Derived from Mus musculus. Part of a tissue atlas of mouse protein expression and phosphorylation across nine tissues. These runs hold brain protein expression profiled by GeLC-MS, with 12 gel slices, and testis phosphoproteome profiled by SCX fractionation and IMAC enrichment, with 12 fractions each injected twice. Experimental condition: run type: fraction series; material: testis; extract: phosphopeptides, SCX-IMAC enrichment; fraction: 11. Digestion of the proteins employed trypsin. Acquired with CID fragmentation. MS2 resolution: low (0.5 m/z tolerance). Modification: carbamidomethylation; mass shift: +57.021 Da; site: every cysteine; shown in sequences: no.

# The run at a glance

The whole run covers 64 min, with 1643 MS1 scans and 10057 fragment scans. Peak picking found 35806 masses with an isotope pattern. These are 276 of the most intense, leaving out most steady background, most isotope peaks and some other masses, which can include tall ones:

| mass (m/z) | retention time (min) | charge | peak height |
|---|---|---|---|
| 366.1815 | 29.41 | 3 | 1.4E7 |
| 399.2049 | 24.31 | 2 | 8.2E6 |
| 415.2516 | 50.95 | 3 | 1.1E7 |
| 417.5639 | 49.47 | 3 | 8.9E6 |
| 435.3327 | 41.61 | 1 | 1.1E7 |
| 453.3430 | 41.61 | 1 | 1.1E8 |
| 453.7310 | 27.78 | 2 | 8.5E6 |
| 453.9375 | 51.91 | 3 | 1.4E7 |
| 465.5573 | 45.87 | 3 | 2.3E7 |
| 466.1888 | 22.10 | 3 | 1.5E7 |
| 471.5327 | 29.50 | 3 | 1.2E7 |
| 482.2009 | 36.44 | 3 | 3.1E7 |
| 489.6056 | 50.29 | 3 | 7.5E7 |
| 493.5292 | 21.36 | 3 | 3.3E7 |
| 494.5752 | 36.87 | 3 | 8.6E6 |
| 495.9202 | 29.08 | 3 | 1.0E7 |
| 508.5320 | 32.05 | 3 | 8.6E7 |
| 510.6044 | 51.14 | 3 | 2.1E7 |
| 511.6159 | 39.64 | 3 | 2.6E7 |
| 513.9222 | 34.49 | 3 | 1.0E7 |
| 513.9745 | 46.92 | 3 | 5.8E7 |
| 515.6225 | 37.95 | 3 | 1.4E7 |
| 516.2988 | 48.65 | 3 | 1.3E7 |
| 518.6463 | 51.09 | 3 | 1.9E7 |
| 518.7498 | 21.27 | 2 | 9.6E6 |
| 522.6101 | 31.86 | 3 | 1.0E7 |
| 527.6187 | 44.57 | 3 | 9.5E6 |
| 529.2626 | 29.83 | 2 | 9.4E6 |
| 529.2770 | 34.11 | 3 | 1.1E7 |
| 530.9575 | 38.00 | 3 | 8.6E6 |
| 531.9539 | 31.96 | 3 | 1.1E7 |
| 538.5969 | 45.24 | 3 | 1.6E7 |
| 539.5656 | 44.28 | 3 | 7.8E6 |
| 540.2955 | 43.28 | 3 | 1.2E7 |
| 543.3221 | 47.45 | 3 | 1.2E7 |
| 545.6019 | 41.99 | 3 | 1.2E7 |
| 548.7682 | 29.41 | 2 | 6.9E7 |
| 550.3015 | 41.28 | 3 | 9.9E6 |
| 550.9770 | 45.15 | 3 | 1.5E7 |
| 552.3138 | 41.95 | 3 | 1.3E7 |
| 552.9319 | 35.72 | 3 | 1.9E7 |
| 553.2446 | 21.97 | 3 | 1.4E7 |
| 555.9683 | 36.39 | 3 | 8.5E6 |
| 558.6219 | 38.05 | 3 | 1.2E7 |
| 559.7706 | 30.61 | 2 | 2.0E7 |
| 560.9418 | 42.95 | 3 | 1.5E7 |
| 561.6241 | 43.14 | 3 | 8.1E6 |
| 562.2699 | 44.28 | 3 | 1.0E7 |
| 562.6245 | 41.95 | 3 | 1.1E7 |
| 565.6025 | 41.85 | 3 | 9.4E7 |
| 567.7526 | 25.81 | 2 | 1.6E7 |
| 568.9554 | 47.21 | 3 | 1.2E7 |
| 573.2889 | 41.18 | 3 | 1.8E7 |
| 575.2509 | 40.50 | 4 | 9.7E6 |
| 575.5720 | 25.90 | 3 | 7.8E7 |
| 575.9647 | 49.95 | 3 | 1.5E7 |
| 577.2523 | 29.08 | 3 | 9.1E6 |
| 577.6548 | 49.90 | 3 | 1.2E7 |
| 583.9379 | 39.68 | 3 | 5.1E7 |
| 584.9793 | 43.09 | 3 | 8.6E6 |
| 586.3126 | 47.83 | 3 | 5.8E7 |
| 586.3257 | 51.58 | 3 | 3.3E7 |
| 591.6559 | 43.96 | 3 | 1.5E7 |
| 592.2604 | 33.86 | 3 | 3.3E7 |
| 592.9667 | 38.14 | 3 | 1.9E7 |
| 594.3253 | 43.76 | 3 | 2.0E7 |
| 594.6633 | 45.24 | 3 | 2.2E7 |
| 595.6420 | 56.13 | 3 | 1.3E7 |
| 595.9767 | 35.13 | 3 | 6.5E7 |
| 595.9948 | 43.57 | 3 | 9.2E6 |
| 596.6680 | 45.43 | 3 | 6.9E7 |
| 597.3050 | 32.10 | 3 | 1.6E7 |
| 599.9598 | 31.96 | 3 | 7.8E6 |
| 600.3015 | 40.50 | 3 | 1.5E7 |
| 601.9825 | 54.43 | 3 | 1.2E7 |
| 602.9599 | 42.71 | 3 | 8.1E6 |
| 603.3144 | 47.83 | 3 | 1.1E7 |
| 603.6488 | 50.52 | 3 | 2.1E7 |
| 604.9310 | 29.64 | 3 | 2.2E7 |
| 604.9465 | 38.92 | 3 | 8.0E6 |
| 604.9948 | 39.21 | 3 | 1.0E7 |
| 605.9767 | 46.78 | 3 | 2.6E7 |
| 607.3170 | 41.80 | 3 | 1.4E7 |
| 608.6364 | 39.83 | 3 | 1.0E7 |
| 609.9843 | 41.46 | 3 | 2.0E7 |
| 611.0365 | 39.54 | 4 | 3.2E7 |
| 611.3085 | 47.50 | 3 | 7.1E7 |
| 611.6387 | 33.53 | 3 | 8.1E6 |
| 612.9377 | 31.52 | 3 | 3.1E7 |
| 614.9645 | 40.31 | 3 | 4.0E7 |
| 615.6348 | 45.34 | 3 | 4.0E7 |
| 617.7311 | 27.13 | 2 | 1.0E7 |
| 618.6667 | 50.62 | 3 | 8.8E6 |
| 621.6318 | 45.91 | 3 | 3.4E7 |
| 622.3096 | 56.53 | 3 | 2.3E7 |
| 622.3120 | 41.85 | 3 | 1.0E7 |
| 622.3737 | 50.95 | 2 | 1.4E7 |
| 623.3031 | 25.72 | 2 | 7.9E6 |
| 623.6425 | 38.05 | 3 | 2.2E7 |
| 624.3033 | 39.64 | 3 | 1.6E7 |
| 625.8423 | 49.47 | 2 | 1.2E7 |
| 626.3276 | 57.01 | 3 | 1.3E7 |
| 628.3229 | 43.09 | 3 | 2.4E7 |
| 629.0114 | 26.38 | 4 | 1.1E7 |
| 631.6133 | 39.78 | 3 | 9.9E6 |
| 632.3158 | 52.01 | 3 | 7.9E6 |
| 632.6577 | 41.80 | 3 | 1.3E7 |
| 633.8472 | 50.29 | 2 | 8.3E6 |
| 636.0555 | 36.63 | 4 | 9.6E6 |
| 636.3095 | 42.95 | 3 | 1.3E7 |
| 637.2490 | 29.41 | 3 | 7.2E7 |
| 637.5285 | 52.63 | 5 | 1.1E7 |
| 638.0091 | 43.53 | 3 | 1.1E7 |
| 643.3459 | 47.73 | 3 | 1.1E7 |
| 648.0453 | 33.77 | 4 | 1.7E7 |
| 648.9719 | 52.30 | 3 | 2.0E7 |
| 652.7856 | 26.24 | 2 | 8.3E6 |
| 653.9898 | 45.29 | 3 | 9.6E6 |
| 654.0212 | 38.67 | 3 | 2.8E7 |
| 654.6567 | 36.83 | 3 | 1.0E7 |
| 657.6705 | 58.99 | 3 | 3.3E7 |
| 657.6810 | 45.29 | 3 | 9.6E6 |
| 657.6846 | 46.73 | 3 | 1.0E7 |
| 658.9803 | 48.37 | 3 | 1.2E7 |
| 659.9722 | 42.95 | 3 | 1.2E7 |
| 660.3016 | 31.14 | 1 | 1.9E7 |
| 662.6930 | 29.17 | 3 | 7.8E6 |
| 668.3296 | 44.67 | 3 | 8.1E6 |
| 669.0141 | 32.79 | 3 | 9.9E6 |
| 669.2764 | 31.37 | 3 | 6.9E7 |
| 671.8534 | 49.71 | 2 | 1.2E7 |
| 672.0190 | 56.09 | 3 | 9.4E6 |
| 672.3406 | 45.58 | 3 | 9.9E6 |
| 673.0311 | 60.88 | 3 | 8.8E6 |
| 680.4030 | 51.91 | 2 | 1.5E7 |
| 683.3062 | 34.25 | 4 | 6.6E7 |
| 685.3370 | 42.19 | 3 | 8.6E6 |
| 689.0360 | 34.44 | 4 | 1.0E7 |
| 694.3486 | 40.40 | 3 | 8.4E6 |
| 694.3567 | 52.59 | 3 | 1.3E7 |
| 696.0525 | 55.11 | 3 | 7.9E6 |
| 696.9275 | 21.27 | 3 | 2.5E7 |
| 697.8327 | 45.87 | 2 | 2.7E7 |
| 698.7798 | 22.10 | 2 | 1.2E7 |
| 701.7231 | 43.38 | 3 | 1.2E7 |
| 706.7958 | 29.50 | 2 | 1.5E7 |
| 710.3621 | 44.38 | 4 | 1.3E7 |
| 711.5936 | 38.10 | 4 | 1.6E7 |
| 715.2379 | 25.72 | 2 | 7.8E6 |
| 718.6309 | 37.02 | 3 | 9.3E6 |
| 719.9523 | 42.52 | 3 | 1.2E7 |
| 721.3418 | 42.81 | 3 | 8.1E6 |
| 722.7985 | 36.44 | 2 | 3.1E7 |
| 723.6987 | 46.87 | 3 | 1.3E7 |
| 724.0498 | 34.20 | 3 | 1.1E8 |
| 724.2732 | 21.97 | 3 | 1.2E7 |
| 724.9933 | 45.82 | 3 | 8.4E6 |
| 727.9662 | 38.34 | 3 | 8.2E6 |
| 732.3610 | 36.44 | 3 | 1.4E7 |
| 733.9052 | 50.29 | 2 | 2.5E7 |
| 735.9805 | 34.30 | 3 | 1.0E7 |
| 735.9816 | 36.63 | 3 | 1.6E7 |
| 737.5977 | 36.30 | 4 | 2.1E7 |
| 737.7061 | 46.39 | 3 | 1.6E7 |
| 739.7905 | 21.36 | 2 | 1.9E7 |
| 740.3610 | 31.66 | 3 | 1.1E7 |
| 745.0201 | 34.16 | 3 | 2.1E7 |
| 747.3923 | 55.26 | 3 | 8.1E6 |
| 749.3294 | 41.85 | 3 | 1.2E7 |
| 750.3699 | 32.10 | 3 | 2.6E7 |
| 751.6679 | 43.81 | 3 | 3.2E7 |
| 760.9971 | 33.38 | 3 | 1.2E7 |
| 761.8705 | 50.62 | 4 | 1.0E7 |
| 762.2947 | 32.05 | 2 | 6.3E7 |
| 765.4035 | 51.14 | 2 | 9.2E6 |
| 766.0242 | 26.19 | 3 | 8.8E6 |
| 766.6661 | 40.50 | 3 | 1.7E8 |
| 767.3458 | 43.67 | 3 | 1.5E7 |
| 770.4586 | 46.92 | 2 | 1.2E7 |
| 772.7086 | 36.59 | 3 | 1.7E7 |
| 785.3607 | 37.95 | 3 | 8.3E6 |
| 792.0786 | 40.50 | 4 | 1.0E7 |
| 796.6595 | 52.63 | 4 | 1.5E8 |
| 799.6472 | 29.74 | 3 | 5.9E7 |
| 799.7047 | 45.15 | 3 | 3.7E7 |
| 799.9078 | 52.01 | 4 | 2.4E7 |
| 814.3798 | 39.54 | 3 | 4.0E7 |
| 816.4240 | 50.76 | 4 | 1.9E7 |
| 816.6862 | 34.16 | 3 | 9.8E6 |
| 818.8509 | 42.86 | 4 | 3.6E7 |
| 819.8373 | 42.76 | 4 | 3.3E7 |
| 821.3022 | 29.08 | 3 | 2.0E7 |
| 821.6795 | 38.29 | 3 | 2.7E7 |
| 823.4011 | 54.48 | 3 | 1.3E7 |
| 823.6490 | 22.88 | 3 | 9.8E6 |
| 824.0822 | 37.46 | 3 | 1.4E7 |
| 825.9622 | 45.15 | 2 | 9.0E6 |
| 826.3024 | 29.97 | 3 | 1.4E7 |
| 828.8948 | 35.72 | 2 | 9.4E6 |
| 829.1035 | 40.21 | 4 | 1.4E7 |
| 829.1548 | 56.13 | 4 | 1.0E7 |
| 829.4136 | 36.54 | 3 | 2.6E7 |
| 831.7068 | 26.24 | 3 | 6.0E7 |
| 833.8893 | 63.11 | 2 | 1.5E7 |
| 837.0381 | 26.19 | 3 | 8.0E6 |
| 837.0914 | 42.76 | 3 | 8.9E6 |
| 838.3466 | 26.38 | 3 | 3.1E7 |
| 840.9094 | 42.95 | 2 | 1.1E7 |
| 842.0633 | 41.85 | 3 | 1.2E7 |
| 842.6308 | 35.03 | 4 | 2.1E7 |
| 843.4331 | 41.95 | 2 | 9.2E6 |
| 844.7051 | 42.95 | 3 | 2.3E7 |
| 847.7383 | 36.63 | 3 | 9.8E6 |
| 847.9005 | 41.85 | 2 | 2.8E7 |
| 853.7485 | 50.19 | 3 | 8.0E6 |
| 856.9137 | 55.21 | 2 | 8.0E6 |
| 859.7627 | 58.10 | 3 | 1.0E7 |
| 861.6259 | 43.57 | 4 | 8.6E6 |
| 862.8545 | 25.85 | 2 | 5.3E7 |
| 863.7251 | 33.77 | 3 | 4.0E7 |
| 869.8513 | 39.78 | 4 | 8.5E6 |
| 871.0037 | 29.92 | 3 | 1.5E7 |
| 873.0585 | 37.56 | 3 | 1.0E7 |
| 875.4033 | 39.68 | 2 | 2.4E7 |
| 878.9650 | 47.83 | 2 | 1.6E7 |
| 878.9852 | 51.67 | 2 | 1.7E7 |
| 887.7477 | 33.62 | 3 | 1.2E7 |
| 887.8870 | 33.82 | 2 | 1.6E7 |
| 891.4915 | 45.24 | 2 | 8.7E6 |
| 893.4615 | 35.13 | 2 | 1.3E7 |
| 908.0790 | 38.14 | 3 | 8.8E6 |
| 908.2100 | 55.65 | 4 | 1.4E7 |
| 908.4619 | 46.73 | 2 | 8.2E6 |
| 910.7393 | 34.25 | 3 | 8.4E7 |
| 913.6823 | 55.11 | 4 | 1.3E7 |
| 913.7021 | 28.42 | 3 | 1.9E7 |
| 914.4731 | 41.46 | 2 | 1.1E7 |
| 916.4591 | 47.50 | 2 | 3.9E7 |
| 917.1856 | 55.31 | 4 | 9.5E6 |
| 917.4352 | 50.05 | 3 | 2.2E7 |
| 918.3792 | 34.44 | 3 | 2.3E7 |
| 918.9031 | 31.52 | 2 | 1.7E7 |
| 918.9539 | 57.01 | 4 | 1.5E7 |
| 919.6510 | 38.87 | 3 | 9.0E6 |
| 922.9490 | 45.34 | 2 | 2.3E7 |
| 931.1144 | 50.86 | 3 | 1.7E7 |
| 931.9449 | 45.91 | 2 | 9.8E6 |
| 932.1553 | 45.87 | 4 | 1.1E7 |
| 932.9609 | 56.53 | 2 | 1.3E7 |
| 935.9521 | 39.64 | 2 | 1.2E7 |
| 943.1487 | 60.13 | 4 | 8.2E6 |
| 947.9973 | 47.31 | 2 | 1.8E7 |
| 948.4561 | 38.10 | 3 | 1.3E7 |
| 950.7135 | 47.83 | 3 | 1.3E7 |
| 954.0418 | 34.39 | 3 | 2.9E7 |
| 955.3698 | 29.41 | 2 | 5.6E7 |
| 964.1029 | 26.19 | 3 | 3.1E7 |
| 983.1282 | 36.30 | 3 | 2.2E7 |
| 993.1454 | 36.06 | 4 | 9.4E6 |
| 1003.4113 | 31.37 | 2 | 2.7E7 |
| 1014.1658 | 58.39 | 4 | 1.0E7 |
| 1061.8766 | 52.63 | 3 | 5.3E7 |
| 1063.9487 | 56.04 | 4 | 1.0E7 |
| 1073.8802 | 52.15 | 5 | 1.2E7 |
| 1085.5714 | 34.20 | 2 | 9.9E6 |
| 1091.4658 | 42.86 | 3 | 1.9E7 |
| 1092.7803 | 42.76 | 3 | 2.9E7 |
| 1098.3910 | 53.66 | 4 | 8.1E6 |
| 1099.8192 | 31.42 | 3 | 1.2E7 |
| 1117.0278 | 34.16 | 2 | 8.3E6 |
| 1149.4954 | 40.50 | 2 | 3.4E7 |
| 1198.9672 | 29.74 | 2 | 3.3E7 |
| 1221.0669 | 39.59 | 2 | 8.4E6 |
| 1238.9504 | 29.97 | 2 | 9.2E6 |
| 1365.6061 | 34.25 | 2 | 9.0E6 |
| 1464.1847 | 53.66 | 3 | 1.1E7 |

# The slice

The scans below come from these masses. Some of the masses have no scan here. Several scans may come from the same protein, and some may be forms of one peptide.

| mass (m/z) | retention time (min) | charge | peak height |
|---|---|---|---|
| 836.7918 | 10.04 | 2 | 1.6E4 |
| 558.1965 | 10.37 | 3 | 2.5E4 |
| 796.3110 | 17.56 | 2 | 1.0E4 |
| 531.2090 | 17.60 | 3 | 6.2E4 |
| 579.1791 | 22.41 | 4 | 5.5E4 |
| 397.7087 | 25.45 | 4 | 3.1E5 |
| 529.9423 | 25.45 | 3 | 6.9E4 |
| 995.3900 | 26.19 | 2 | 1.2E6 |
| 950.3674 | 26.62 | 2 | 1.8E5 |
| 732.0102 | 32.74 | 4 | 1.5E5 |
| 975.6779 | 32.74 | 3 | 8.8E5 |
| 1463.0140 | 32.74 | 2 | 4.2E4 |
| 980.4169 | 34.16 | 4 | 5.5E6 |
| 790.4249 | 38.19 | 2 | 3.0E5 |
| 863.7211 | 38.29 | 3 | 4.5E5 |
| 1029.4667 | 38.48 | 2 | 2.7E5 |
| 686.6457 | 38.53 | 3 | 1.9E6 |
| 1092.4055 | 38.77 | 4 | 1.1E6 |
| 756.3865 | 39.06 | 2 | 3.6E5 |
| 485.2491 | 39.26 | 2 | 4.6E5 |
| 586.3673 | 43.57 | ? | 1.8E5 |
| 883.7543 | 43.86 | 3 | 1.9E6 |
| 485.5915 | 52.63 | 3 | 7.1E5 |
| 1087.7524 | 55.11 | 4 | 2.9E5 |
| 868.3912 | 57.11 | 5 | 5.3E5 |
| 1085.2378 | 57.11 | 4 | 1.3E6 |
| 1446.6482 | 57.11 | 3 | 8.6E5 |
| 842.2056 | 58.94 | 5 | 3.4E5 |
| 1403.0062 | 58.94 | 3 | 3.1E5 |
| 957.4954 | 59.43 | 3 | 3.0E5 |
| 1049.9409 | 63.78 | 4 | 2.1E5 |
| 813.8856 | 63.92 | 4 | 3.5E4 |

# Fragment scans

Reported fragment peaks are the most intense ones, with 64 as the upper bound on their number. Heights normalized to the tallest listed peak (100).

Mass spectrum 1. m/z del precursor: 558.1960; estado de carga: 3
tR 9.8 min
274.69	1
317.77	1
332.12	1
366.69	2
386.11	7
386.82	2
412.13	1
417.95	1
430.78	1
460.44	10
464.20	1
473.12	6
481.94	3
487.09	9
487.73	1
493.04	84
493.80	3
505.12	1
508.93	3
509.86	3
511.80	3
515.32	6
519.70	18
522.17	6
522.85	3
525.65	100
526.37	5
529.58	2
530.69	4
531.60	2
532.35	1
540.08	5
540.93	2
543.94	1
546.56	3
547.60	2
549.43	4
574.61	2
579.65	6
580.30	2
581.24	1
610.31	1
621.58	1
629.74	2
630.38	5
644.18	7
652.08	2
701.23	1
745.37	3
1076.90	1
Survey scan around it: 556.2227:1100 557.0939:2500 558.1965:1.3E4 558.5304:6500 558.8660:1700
First choice: ARKAS[Phospho]S[Phospho]S[Phospho]DDEGGPR 98%
Source protein: A-kinase anchor protein 12 (Akap12, Q9WTQ5)
Fragment matches:
parent-H3PO4+++: 525.65
b10++: 644.18
y4: 386.11
y5: 515.32
b8-H3PO4++: 473.12
b8++: 522.17
b9++: 579.65
y6: 630.38
y9++: 540.08
b9-H3PO4++: 530.69
y7: 745.37

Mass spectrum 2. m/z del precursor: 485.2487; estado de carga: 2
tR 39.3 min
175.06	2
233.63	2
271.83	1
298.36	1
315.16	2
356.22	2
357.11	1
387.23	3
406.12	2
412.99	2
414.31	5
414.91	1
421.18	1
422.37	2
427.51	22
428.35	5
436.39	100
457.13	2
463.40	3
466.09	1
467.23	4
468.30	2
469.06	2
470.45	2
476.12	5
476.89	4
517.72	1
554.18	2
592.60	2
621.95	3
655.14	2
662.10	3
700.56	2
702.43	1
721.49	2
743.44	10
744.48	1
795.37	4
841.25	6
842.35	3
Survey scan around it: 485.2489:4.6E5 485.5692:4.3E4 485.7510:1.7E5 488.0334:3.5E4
First choice: no confident match

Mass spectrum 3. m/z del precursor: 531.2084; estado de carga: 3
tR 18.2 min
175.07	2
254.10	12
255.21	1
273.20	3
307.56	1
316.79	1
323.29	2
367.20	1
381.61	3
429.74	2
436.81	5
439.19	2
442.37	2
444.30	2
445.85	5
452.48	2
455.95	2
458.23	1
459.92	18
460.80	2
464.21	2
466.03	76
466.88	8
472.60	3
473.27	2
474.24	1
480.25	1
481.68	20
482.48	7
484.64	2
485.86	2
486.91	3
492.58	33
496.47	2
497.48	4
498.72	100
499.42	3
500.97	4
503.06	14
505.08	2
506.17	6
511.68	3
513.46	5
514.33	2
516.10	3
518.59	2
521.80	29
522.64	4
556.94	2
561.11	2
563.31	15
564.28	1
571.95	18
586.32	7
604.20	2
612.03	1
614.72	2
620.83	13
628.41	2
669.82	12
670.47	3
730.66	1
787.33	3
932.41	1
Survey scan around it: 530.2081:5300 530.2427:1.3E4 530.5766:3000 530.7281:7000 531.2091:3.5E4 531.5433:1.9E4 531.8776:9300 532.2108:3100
First choice: RPS[Phospho]S[Phospho]GGEEEEKAR 98%
Source protein: Cell cycle and apoptosis regulator protein 2 (Ccar2, Q8VDP4)
Fragment matches:
parent-H3PO4+++: 498.72
y9++ or y4: 503.06
y11-H3PO4++: 620.83
b2: 254.10
y11++: 669.82
y10++: 586.32
y7++: 445.85
y1: 175.07
b6-H3PO4: 604.20

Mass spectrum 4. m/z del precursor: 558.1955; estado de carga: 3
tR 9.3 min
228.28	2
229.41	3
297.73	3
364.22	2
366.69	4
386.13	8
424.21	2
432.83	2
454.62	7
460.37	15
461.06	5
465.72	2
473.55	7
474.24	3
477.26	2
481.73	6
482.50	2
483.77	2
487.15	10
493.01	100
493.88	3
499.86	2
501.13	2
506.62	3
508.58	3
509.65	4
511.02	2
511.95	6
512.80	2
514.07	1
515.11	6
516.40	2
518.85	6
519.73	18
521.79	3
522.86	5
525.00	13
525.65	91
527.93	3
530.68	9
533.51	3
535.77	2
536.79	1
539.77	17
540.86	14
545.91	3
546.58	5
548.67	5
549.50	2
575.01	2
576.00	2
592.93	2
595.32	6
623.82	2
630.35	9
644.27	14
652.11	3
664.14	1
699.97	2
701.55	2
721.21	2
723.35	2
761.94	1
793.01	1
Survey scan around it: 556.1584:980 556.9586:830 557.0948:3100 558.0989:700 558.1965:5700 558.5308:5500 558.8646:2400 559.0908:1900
The same precursor as scan 1. The peaks in common include scan 1's b10++, y4, y5 and y6.
First choice: ARKAS[Phospho]S[Phospho]S[Phospho]DDEGGPR 95%
Source protein: A-kinase anchor protein 12 (Akap12, Q9WTQ5)
Fragment matches:
parent-H3PO4+++: 525.65
b10++: 644.27
y6: 630.35
b9-H3PO4++: 530.68
y4: 386.13
y5: 515.11
b10-H3PO4++: 595.32
b12-H3PO4++: 652.11

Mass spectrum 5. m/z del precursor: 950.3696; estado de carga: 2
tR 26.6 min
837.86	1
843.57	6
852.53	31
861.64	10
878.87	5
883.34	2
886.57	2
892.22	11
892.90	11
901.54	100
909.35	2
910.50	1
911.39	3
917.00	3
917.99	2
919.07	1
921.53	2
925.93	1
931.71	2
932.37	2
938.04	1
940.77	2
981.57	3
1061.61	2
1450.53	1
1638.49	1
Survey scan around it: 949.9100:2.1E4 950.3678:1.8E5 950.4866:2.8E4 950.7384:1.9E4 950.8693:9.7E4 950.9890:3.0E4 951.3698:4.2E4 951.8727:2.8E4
First choice: RSS[Phospho]S[Phospho]PEDRYTEQER 25%; or RS[Phospho]SS[Phospho]PEDRYTEQER 20%; or RS[Phospho]S[Phospho]SPEDRYTEQER 5%
Source protein: Pre-mRNA-splicing factor CWC22 homolog (Cwc22, Q8C5N3), if the peptide is right
Fragment matches, taking the likeliest candidate:
parent-H3PO4++: 901.54
y7: 981.57

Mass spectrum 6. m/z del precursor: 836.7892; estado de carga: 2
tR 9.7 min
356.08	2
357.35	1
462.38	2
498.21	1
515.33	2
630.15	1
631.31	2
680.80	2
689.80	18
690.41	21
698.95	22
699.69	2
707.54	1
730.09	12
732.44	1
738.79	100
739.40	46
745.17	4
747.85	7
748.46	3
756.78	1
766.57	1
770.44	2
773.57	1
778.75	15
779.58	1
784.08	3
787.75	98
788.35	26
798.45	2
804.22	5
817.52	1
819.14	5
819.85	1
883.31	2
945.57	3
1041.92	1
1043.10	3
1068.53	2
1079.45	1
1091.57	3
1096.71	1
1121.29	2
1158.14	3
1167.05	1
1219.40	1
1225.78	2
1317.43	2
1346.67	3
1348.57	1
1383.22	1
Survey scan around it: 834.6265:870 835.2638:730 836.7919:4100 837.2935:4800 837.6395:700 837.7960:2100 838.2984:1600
First choice: ARKAS[Phospho]S[Phospho]S[Phospho]DDEGGPR 50%
Source protein: A-kinase anchor protein 12 (Akap12, Q9WTQ5), if the peptide is right
Fragment matches:
parent-H3PO4++: 787.75
y7: 745.17
b9: 1158.14
b8: 1043.10
y5: 515.33

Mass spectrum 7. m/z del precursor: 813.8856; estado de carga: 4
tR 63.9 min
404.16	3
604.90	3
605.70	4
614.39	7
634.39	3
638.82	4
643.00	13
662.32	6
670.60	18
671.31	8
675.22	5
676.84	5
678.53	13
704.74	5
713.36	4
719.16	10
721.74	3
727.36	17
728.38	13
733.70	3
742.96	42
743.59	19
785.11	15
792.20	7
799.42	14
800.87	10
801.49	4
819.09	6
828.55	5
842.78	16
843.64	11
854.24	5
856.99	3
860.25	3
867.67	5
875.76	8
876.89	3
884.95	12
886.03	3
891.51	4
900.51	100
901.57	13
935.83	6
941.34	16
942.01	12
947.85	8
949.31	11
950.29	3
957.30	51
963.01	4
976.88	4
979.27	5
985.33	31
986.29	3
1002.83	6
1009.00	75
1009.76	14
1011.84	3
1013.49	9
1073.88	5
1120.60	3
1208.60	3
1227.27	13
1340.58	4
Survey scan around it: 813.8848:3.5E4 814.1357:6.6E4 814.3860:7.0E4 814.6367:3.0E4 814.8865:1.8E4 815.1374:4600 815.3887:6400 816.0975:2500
First choice: DLAMMIHDQGDLIDSIEANVESSEVHVER 99%
Source protein: Syntaxin-12 (Stx12, Q9ER00)
Fragment matches:
y16++: 900.51
y27+++: 1009.00
y17++: 957.30
y13++: 742.96
b18++ or y26+++: 985.33
b13++: 727.36
y15++: 842.78
b14++: 785.11
y14++: 799.42
y12++: 678.53
y11++: 643.00
b11: 1227.27
b16++: 884.95
b17++: 949.31
y18++: 1013.49
b11++: 614.39
b15++: 828.55
b6: 675.22
b12: 1340.58

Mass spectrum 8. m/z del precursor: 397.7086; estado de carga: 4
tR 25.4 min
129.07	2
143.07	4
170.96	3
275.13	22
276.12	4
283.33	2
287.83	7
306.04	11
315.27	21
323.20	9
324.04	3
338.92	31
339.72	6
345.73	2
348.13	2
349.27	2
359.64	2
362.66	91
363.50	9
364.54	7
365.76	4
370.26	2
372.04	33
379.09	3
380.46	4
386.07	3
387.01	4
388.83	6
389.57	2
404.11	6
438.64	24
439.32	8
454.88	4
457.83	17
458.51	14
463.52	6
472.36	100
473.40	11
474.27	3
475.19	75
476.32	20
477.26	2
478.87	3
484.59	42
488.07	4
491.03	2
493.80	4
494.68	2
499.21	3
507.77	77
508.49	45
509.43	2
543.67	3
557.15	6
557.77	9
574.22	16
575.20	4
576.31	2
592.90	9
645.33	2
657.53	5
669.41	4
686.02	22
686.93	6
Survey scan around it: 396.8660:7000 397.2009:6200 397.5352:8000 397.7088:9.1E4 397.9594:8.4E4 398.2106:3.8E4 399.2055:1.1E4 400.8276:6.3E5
First choice: HHFRVEHAVAEGAK 99%
Source protein: Serine/threonine-protein kinase N1 (Pkn1, P70268)
Fragment matches:
b7++: 472.36
b8++: 507.77
y5: 475.19
y13+++: 484.59
b9+++: 372.04
b8+++ or b5++: 338.92
y12+++ or b11+++: 438.64
b12++: 686.02
y3 or b2: 275.13
y5 iso1: 476.32
b12+++: 457.83
y6: 574.22
b9++: 557.77
y7++: 323.20
b10++: 592.90
y6 iso1: 575.20
y7: 645.33

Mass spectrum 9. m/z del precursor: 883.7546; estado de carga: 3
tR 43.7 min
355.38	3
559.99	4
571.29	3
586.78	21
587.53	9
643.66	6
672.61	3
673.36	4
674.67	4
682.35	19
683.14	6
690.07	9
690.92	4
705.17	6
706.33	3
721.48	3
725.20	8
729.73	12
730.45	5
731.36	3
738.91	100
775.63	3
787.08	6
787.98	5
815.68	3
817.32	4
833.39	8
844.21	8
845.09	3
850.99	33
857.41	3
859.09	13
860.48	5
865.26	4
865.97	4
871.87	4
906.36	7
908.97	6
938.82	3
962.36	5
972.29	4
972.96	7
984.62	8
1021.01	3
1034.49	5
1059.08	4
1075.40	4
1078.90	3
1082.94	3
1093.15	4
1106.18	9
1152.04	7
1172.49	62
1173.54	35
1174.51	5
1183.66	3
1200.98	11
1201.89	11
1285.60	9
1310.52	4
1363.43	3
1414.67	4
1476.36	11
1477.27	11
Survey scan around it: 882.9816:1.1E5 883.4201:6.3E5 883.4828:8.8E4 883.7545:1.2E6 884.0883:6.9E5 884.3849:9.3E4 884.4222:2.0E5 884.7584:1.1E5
First choice: SSNSHS[Phospho]PEKSLEIPLEQGDSVVTK as its M+1 isotope 45%; or SSNS[Phospho]HSPEKSLEIPLEQGDSVVTK as its M+1 isotope 20%; or SS[Phospho]NSHSPEKSLEIPLEQGDSVVTK as its M+1 isotope 15%; or S[Phospho]SNSHSPEKSLEIPLEQGDSVVTK as its M+1 isotope 10%
Source protein: RING finger protein 17 (Rnf17, Q99MV7)
Fragment matches, taking the likeliest candidate:
b13++: 738.91
y11: 1172.49
y11 iso1: 1173.54
parent-H3PO4+++: 850.99
y11++: 586.78
b12++: 682.35
b16-H3PO4++: 859.09
b13-H2O++: 729.73
b22++: 1200.98
b13: 1476.36
b13 iso1: 1477.27
b13-H3PO4++: 690.07
y12: 1285.60
b15++: 844.21
y8: 833.39
b8: 906.36
b22-H3PO4++: 1152.04
y7: 705.17
y9: 962.36
b9: 1034.49
y16++: 871.87
b17++: 972.29
y10: 1075.40
y13: 1414.67
y7 iso1: 706.33
b12: 1363.43

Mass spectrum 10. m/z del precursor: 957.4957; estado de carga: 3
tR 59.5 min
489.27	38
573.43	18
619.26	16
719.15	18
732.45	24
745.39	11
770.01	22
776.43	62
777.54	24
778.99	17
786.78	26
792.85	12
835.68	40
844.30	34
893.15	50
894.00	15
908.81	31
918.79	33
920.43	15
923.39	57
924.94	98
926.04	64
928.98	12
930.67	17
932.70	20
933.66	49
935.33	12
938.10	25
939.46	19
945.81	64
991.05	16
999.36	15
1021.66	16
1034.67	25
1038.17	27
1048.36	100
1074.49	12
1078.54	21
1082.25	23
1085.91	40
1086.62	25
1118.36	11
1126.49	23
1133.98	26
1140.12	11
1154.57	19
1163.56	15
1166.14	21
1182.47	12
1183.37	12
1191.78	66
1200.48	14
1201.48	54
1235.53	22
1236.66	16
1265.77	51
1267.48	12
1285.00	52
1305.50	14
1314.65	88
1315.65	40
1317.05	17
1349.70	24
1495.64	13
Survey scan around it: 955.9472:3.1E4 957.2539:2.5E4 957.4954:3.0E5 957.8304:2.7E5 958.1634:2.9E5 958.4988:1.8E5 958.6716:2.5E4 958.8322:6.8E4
First choice: NKPLS[Phospho]PIKLTPTSVLDYFGTESVQR 65%; or NKPLSPIKLT[Phospho]PTSVLDYFGTESVQR 20%; or NKPLSPIKLTPT[Phospho]SVLDYFGTESVQR 5%; or NKPLSPIKLTPTS[Phospho]VLDYFGTESVQR 5%
Source protein: Replication factor C subunit 1 (Rfc1, P35601)
Fragment matches, taking the likeliest candidate:
b18++: 1048.36
parent-H3PO4+++: 924.94
y11: 1314.65
b21++: 1191.78
y7: 776.43
y8: 923.39
y10: 1201.48
b23++: 1285.00
y23-H3PO4++ or y22++: 1265.77
b16++: 893.15
b15++: 835.68
y11 iso1: 1315.65
y4: 489.27
b15-H3PO4++: 786.78
y9: 1086.62
b7-H3PO4: 732.45
y7 iso1: 777.54
y20++: 1126.49
b22++ or b23-H3PO4++: 1235.53
b14-H2O++: 770.01
b10-H2O: 1154.57
b14++: 778.99
b6-H3PO4: 619.26
b18-H3PO4++: 999.36

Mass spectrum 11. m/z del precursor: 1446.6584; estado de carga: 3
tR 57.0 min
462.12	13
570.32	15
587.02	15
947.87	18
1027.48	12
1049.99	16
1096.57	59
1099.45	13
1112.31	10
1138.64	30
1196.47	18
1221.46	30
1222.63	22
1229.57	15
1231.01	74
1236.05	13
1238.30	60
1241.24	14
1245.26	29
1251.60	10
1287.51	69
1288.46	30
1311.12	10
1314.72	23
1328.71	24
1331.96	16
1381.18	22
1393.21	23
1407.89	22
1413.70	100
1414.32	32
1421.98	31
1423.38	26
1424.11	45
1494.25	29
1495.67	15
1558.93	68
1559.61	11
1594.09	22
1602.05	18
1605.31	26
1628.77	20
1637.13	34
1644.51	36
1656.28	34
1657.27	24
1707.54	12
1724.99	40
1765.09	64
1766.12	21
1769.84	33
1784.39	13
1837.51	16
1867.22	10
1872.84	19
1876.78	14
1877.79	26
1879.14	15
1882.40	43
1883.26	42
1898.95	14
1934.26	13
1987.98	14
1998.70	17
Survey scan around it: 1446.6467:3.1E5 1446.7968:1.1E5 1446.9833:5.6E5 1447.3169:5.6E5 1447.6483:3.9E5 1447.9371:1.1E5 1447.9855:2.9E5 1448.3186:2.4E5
First choice: AFQKVPELLGPEDQLVLGPDQPEDEVGESS[Phospho]EEEPVES[Phospho]R 60%; or AFQKVPELLGPEDQLVLGPDQPEDEVGES[Phospho]S[Phospho]EEEPVESR 15%; or AFQKVPELLGPEDQLVLGPDQPEDEVGES[Phospho]SEEEPVES[Phospho]R 10%
Source protein: Caveolae-associated protein 3 (Cavin3, Q91VJ2)
Fragment matches, taking the likeliest candidate:
y21++: 1231.01
y22++: 1287.51
b29++: 1558.93
b16: 1765.09
y18++: 1096.57
y33++: 1882.40
y29++: 1656.28
y31++: 1769.84
parent-H3PO4+++: 1414.32
y9: 1221.46
y12: 1494.25
b17: 1877.79
y9 iso1: 1222.63
b30-H3PO4++: 1594.09
b16 iso1: 1766.12
b36++: 1998.70
y15: 1837.51
y13-H3PO4: 1495.67
y4: 570.32
b35++: 1934.26
b31++: 1707.54
b23++: 1251.60

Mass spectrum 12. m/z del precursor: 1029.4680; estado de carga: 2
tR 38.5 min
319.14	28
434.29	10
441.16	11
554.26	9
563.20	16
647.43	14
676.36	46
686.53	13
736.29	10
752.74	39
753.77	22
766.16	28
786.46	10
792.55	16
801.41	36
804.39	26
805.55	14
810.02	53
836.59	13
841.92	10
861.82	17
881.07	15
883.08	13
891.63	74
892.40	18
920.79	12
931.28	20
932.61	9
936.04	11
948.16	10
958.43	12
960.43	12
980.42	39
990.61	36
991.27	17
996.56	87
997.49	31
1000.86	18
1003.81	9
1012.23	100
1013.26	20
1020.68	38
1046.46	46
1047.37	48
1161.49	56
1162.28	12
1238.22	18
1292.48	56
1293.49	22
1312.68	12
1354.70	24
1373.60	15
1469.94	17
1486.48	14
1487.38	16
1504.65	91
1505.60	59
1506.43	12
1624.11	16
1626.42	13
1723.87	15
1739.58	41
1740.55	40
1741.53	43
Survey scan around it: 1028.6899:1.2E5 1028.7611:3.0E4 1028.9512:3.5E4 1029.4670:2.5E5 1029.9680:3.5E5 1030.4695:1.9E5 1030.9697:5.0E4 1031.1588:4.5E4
First choice: YLYNPDMDNQKLEDSGR 99%
Source protein: Ecto-ADP-ribosyltransferase 3 (Art3, Q8R2G4)
Fragment matches:
b8: 1012.23
y13: 1504.65
y15++: 891.63
y13 iso1: 1505.60
y11: 1292.48
y10: 1161.49
y14++: 810.02
y9: 1046.46
y6: 676.36
b14: 1739.58
b14 iso1: 1740.55
y13++: 752.74
parent-H2O++: 1020.68
y3: 319.14
b6: 766.16
y7: 804.39
y11 iso1: 1293.49
b8 iso1: 1013.26
y5: 563.20
y7 iso1: 805.55
y16++: 948.16
y4: 434.29
y7-H2O: 786.46
b4: 554.26

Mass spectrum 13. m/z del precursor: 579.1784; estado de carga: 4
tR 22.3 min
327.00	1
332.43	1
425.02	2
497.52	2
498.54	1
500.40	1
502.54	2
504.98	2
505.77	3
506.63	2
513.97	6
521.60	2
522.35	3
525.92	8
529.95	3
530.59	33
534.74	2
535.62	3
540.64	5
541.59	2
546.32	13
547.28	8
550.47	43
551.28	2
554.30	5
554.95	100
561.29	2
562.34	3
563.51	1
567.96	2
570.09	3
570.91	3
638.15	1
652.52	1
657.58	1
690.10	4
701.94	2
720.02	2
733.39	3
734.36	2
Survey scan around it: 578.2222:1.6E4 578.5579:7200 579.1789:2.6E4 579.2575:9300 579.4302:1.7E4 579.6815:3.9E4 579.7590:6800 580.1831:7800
First choice: not identified

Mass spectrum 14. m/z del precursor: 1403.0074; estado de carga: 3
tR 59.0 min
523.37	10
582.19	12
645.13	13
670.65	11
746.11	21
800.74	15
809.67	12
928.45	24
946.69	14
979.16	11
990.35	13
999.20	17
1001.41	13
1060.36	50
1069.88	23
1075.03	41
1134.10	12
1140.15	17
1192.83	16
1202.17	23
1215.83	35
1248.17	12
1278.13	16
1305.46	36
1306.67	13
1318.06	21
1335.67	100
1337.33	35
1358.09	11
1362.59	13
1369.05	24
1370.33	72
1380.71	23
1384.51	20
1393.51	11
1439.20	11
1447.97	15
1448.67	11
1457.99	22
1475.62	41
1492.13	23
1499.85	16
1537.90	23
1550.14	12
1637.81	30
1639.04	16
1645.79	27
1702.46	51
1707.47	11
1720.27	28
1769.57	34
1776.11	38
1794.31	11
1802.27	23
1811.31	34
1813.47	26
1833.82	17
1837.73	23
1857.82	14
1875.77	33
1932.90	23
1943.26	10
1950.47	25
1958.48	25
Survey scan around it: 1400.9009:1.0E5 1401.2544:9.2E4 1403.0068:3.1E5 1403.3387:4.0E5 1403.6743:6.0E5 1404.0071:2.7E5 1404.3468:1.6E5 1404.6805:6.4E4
First choice: AANSLEAFIFETQDKLYQPEYQEVSTEEQREEISGK 90%
Source protein: Hypoxia up-regulated protein 1 (Hyou1, Q9JKR6)
Fragment matches:
y22++: 1335.67
y28++: 1702.46
b19-H2O++: 1075.03
y29++: 1776.11
y11: 1305.46
y30++: 1811.31
y31++: 1875.77
y27++: 1645.79
y8-H2O: 928.45
b31++: 1837.73
b14: 1537.90
y32++: 1932.90
y18++: 1069.88
y8: 946.69
y23++: 1393.51

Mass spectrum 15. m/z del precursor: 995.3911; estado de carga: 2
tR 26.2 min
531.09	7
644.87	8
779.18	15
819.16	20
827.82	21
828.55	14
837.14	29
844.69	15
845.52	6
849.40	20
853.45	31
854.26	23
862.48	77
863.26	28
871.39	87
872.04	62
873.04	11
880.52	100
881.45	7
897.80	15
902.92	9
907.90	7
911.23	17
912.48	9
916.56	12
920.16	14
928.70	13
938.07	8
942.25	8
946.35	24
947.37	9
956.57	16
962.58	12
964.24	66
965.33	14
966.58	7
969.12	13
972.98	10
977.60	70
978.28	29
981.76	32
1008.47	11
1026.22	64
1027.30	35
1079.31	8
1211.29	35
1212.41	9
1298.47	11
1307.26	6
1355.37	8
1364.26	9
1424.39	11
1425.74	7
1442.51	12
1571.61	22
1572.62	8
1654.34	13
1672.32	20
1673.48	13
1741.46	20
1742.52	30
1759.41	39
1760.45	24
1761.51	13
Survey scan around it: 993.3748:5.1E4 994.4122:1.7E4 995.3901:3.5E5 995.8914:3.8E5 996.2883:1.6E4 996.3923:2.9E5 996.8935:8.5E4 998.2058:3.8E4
First choice: TGSEHNGPMDGQSGSETSPD 99%
Source protein: Heat shock 70 kDa protein 4L (Hspa4l, P48722)
Fragment matches:
b18++: 880.52
y10: 964.24
b10: 1026.22
b18: 1759.41
b12: 1211.29
b10 iso1: 1027.30
b18-NH3: 1742.52
b18 iso1: 1760.45
b16: 1571.61
b18-H2O: 1741.46
b17: 1672.32
b9: 911.23
y8: 779.18
y10 iso1: 965.33
b17 iso1: 1673.48
b19++: 928.70
b17-H2O: 1654.34
b15: 1442.51
b13: 1298.47
b15-H2O: 1424.39
y14: 1364.26
b12 iso1: 1212.41
b14: 1355.37
y11: 1079.31
b16 iso1: 1572.62
y5-NH3: 531.09
y13: 1307.26

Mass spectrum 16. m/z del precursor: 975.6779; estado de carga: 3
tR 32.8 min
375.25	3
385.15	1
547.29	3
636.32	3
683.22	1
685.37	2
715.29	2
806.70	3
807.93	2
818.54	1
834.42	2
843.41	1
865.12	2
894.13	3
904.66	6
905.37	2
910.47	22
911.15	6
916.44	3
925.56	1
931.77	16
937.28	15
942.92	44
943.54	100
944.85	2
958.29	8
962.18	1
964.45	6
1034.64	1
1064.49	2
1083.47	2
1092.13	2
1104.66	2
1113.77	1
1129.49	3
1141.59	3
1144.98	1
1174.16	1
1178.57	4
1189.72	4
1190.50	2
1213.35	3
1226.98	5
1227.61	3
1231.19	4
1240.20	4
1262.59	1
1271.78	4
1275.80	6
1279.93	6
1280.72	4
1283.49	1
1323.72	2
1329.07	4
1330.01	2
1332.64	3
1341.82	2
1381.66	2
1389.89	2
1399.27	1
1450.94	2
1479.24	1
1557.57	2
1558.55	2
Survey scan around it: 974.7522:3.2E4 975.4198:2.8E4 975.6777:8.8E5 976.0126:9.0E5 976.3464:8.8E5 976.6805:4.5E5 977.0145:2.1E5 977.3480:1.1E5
First choice: MHDGELEQEEDDEKS[Phospho]DS[Phospho]EDGDLDK 99%
Source protein: Midasin (Mdn1, A2ANY6)
Fragment matches:
parent-H3PO4+++: 942.92
y23+++: 931.77
y8: 958.29
y22-H3PO4++: 1279.93
b21++: 1275.80
b21-H3PO4++: 1226.98
y22++: 1329.07
b19++: 1189.72
y19++: 1178.57
y10: 1240.20
y5: 547.29
b22++: 1332.64
y19-H3PO4++: 1129.49
y3: 375.25
y13++: 806.70
b23++: 1389.89
b13 iso1: 1558.55
b13: 1557.57

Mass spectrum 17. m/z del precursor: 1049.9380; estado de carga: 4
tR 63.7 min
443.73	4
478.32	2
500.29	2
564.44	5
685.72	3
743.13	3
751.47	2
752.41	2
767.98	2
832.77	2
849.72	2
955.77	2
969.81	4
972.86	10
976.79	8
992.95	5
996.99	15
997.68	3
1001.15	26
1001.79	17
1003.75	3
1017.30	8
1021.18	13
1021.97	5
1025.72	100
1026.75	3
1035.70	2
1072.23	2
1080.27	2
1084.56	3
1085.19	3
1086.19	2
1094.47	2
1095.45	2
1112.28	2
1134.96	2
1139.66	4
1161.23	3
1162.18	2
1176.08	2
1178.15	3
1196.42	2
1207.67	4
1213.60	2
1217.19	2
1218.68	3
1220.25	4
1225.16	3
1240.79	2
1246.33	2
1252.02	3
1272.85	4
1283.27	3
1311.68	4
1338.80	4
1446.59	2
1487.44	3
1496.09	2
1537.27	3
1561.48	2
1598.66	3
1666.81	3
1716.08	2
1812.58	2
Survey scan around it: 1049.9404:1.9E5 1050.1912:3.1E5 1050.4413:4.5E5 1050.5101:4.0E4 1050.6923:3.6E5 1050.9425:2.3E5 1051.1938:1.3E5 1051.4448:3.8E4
First choice: HQIVCINNDLS[Phospho]EEES[Phospho]DDES[Phospho]EEDEIKLCGILPAKK 95%
Source protein: Nucleoplasmin-3 (Npm3, Q9CPP0)
Fragment matches:
parent-H3PO4++++: 1025.72
y10++: 564.44
y8++: 443.73
b10: 1207.67
y27++: 1666.81
y20++: 1218.68
b9: 1094.47
y24-H3PO4++: 1446.59
b6: 751.47
b4: 478.32
b13-H3PO4++: 767.98
y19++: 1134.96
y9++: 500.29
y11: 1240.79

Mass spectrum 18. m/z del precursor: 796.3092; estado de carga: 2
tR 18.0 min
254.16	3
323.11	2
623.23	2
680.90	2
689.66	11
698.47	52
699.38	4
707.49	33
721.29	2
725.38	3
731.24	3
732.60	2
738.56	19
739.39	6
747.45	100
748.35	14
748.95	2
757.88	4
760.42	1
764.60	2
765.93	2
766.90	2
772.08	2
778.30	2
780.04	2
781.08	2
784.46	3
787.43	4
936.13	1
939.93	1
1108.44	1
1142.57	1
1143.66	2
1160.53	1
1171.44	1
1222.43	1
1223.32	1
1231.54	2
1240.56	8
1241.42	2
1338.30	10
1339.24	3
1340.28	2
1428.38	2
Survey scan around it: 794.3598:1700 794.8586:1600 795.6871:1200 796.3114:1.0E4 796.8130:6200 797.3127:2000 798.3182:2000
First choice: no confident match

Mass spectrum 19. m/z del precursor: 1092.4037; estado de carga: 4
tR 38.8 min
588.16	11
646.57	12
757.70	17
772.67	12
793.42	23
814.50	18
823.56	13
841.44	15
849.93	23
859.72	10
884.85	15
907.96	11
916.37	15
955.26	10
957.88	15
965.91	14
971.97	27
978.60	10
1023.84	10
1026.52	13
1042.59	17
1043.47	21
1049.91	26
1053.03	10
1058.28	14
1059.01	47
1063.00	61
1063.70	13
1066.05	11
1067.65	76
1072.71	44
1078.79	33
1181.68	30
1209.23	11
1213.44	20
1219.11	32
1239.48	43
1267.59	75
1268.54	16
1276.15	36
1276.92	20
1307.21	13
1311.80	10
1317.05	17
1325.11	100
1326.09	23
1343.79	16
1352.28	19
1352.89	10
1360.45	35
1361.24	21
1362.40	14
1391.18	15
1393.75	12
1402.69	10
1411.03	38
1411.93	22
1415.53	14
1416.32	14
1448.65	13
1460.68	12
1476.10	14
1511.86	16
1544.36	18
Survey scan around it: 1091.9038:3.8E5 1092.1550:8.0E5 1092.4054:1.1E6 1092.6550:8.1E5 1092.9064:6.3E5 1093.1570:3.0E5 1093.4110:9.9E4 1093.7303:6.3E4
First choice: DLHDDDEDEEMAETADGDSMNVEESS[Phospho]QGSTTS[Phospho]DHLQHK as its M+2 isotope 15%; or DLHDDDEDEEMAETADGDSMNVEESSQGS[Phospho]TTS[Phospho]DHLQHK as its M+2 isotope 15%; or DLHDDDEDEEMAETADGDSMNVEES[Phospho]SQGSTTS[Phospho]DHLQHK as its M+2 isotope 5%; or DLHDDDEDEEMAETADGDSMNVEESSQGST[Phospho]TS[Phospho]DHLQHK as its M+2 isotope 5%
Source protein: Protein phosphatase inhibitor 2 (Ppp1r2, Q9DCL8), if the peptide is right
Fragment matches, taking the likeliest candidate:
y23++: 1325.11
parent-H3PO4++++: 1067.65
y22++: 1267.59
y18++: 1072.71
y25++: 1411.03
y23-H3PO4++: 1276.15
y24++: 1360.45
y32+++: 1219.11
y20++: 1181.68
y13++: 793.42
b10: 1213.44
b13: 1544.36
b16++: 916.37
b12: 1415.53
y16++: 965.91
b14++: 823.56
b13++: 772.67
b8: 955.26

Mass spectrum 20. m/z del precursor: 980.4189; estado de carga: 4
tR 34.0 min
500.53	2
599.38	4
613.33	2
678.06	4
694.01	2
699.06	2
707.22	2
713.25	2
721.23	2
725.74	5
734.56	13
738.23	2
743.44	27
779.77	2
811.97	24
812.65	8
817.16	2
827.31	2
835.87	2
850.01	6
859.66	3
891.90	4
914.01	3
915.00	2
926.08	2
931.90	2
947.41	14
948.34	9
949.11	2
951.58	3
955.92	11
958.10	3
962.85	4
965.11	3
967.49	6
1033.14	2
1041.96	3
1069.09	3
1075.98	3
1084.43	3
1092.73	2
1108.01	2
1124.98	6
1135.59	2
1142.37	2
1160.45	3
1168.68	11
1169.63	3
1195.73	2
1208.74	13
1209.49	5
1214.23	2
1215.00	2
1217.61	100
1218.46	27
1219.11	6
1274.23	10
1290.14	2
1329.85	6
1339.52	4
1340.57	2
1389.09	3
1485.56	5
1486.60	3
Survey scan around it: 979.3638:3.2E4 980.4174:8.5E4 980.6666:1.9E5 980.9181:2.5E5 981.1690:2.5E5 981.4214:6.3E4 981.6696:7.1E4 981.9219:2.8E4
First choice: GKQADVADQQTTELPAENGETENQS[Phospho]PAS[Phospho]EEEKEAK 70%; or GKQADVADQQTTELPAENGET[Phospho]ENQS[Phospho]PASEEEKEAK 10%
Source protein: Non-histone chromosomal protein HMG-14 (Hmgn1, P18608)
Fragment matches, taking the likeliest candidate:
y21++: 1217.61
b14++: 743.44
y21+++: 811.97
b14-H2O++: 734.56
y21-H2O++: 1208.74
parent-H3PO4++++: 955.92
y21-H3PO4++ or y20++: 1168.68
y22++: 1274.23
b17++: 891.90
y17-H3PO4++: 962.85
y24++: 1389.09
b20++: 1041.96
y18++: 1069.09
b23++: 1214.23

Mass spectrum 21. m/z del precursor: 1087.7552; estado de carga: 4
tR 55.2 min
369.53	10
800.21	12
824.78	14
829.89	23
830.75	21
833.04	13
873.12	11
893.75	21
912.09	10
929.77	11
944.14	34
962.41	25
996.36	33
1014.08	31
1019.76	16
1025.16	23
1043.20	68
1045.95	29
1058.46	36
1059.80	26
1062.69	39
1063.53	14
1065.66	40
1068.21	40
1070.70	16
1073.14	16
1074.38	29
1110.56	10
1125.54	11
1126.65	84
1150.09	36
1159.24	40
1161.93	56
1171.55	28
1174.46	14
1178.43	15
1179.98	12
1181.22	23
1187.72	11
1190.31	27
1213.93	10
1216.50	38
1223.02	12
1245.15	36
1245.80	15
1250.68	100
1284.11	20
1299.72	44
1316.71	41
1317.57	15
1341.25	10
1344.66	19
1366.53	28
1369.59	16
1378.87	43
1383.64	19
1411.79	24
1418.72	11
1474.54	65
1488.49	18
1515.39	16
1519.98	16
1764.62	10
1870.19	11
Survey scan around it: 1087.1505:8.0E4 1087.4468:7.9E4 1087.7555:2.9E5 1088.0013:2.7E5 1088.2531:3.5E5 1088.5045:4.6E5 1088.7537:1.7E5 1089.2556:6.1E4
First choice: EEQLVSFDSHEEWNQMQSQEEEAAITEQDLELIKER 65%
Source protein: Syntaxin-12 (Stx12, Q9ER00), if the peptide is right
Fragment matches:
y31+++: 1250.68
y9-NH3: 1126.65
y16++: 944.14
y23++: 1366.53
y26+++ or b17++: 1059.80
b25++: 1488.49
y25-H2O++: 1515.39
y21++: 1245.80
y20++: 1179.98
b15++: 929.77
y9-H2O: 1125.54

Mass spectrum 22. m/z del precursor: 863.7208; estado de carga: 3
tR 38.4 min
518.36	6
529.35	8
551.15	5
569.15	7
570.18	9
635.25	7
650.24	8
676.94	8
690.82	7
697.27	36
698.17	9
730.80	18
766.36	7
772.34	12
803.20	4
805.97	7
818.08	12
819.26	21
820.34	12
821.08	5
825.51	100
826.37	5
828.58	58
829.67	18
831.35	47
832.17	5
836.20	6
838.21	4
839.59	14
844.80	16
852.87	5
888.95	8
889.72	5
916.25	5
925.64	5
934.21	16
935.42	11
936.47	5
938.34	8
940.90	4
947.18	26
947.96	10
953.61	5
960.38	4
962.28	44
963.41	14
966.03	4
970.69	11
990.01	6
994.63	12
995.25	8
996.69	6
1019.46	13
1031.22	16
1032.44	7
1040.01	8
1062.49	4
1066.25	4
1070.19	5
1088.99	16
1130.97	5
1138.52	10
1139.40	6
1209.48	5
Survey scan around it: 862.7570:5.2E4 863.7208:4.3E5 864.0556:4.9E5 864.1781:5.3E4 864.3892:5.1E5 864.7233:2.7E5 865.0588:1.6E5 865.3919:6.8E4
First choice: DCHSS[Phospho]PGIPVHLAGQQQPAPCPR 85%; or DCHS[Phospho]SPGIPVHLAGQQQPAPCPR 15%
Source protein: BRCA2 and MEILB2-associating protein 1 (Brme1, A0A6F8PYC8)
Fragment matches, taking the likeliest candidate:
y22+++ or y7: 825.51
y15++: 828.58
parent-H3PO4+++: 831.35
y18++: 962.28
y6: 697.27
b17++: 947.18
y13++: 730.80
y20++: 1088.99
b9 or b19++: 1031.22
b8: 934.21
y10: 1138.52
y6 iso1: 698.17
b18++: 995.25
b17-NH3++ or b17-H2O++: 938.34
y20-H3PO4++: 1040.01
b5-H3PO4: 569.15
b12++: 690.82
y10 iso1: 1139.40
b8-H3PO4: 836.20
y11: 1209.48
b7: 821.08
b8-H2O: 916.25
b7-H2O: 803.20

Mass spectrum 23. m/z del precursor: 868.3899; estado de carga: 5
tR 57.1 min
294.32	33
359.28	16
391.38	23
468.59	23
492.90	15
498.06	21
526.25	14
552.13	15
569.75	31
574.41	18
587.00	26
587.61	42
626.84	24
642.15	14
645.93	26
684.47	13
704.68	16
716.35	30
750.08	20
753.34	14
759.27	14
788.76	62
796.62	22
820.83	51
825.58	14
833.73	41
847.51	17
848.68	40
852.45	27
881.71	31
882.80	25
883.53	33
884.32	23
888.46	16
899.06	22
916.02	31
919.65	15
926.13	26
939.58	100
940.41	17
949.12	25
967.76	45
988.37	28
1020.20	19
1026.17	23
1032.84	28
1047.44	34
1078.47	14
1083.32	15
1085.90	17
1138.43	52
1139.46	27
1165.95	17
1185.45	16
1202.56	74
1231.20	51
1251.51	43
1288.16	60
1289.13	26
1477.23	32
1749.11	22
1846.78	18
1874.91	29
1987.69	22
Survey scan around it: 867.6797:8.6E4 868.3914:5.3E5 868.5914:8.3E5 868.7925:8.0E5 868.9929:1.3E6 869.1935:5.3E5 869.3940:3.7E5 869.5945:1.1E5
First choice: AFQKVPELLGPEDQLVLGPDQPEDEVGES[Phospho]S[Phospho]EEEPVESR 90%
Source protein: Caveolae-associated protein 3 (Cavin3, Q91VJ2)
Fragment matches:
b17++: 939.58
y20++: 1202.56
b21++: 1138.43
y21++: 1231.20
b23++: 1251.51
y5: 587.61
b15++: 833.73
parent-H3PO4^5: 848.68
y18-H3PO4++: 1047.44
y5++: 294.32
y6: 716.35
y3: 391.38
b5: 574.41
y15++: 919.65

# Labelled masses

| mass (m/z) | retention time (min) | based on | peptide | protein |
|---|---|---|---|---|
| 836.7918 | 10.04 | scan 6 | ARKAS[Phospho]S[Phospho]S[Phospho]DDEGGPR (uncertain) | Akap12, if the peptide is right |
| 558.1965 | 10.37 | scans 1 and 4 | ARKAS[Phospho]S[Phospho]S[Phospho]DDEGGPR | Akap12 |
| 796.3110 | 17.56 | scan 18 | not assigned | - |
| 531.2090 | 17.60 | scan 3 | RPS[Phospho]S[Phospho]GGEEEEKAR | Ccar2 |
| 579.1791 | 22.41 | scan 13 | not assigned | - |
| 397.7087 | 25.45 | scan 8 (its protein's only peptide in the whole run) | HHFRVEHAVAEGAK | Pkn1 (rests on one peptide) |
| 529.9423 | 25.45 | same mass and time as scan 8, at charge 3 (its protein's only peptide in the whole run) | HHFRVEHAVAEGAK | Pkn1 (rests on one peptide) |
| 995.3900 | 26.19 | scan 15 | TGSEHNGPMDGQSGSETSPD | Hspa4l |
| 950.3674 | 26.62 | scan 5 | RSS[Phospho]S[Phospho]PEDRYTEQER (only a guess) | Cwc22, if the peptide is right |
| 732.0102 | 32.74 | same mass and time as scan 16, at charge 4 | MHDGELEQEEDDEKS[Phospho]DS[Phospho]EDGDLDK | Mdn1 |
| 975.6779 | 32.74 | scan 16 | MHDGELEQEEDDEKS[Phospho]DS[Phospho]EDGDLDK | Mdn1 |
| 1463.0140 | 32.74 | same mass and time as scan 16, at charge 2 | MHDGELEQEEDDEKS[Phospho]DS[Phospho]EDGDLDK | Mdn1 |
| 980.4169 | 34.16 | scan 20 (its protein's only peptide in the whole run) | GKQADVADQQTTELPAENGETENQS[Phospho]PAS[Phospho]EEEKEAK (site uncertain) | Hmgn1 (rests on one peptide) |
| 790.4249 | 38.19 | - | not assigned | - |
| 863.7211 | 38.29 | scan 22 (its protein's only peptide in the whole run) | DCHSS[Phospho]PGIPVHLAGQQQPAPCPR (site uncertain) | Brme1 (rests on one peptide) |
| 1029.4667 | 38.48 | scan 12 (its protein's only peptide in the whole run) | YLYNPDMDNQKLEDSGR | Art3 (rests on one peptide) |
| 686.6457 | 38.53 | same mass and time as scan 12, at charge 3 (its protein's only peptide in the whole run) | YLYNPDMDNQKLEDSGR | Art3 (rests on one peptide) |
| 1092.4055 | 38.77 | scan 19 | DLHDDDEDEEMAETADGDSMNVEESS[Phospho]QGSTTS[Phospho]DHLQHK as its M+2 isotope (only a guess) | Ppp1r2, if the peptide is right |
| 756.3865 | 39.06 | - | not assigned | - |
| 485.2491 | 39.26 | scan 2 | not assigned | - |
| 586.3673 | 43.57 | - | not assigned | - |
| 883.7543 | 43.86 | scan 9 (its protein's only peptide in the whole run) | SSNSHS[Phospho]PEKSLEIPLEQGDSVVTK as its M+1 isotope (site uncertain) | Rnf17 (rests on one peptide) |
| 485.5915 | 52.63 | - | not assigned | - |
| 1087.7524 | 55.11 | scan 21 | EEQLVSFDSHEEWNQMQSQEEEAAITEQDLELIKER (uncertain) | Stx12, if the peptide is right |
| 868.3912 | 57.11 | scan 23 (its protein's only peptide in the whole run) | AFQKVPELLGPEDQLVLGPDQPEDEVGES[Phospho]S[Phospho]EEEPVESR | Cavin3 (rests on one peptide) |
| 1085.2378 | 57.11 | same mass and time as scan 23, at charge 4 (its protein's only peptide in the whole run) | AFQKVPELLGPEDQLVLGPDQPEDEVGES[Phospho]S[Phospho]EEEPVESR | Cavin3 (rests on one peptide) |
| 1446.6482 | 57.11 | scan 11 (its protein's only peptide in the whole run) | AFQKVPELLGPEDQLVLGPDQPEDEVGESS[Phospho]EEEPVES[Phospho]R (site uncertain) | Cavin3 (rests on one peptide) |
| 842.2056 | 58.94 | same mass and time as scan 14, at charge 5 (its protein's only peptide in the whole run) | AANSLEAFIFETQDKLYQPEYQEVSTEEQREEISGK | Hyou1 (rests on one peptide) |
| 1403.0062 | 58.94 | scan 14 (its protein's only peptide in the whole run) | AANSLEAFIFETQDKLYQPEYQEVSTEEQREEISGK | Hyou1 (rests on one peptide) |
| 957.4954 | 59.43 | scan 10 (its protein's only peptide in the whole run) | NKPLS[Phospho]PIKLTPTSVLDYFGTESVQR (site uncertain) | Rfc1 (rests on one peptide) |
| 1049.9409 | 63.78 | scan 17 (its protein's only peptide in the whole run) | HQIVCINNDLS[Phospho]EEES[Phospho]DDES[Phospho]EEDEIKLCGILPAKK | Npm3 (rests on one peptide) |
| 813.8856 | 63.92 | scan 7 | DLAMMIHDQGDLIDSIEANVESSEVHVER | Stx12 |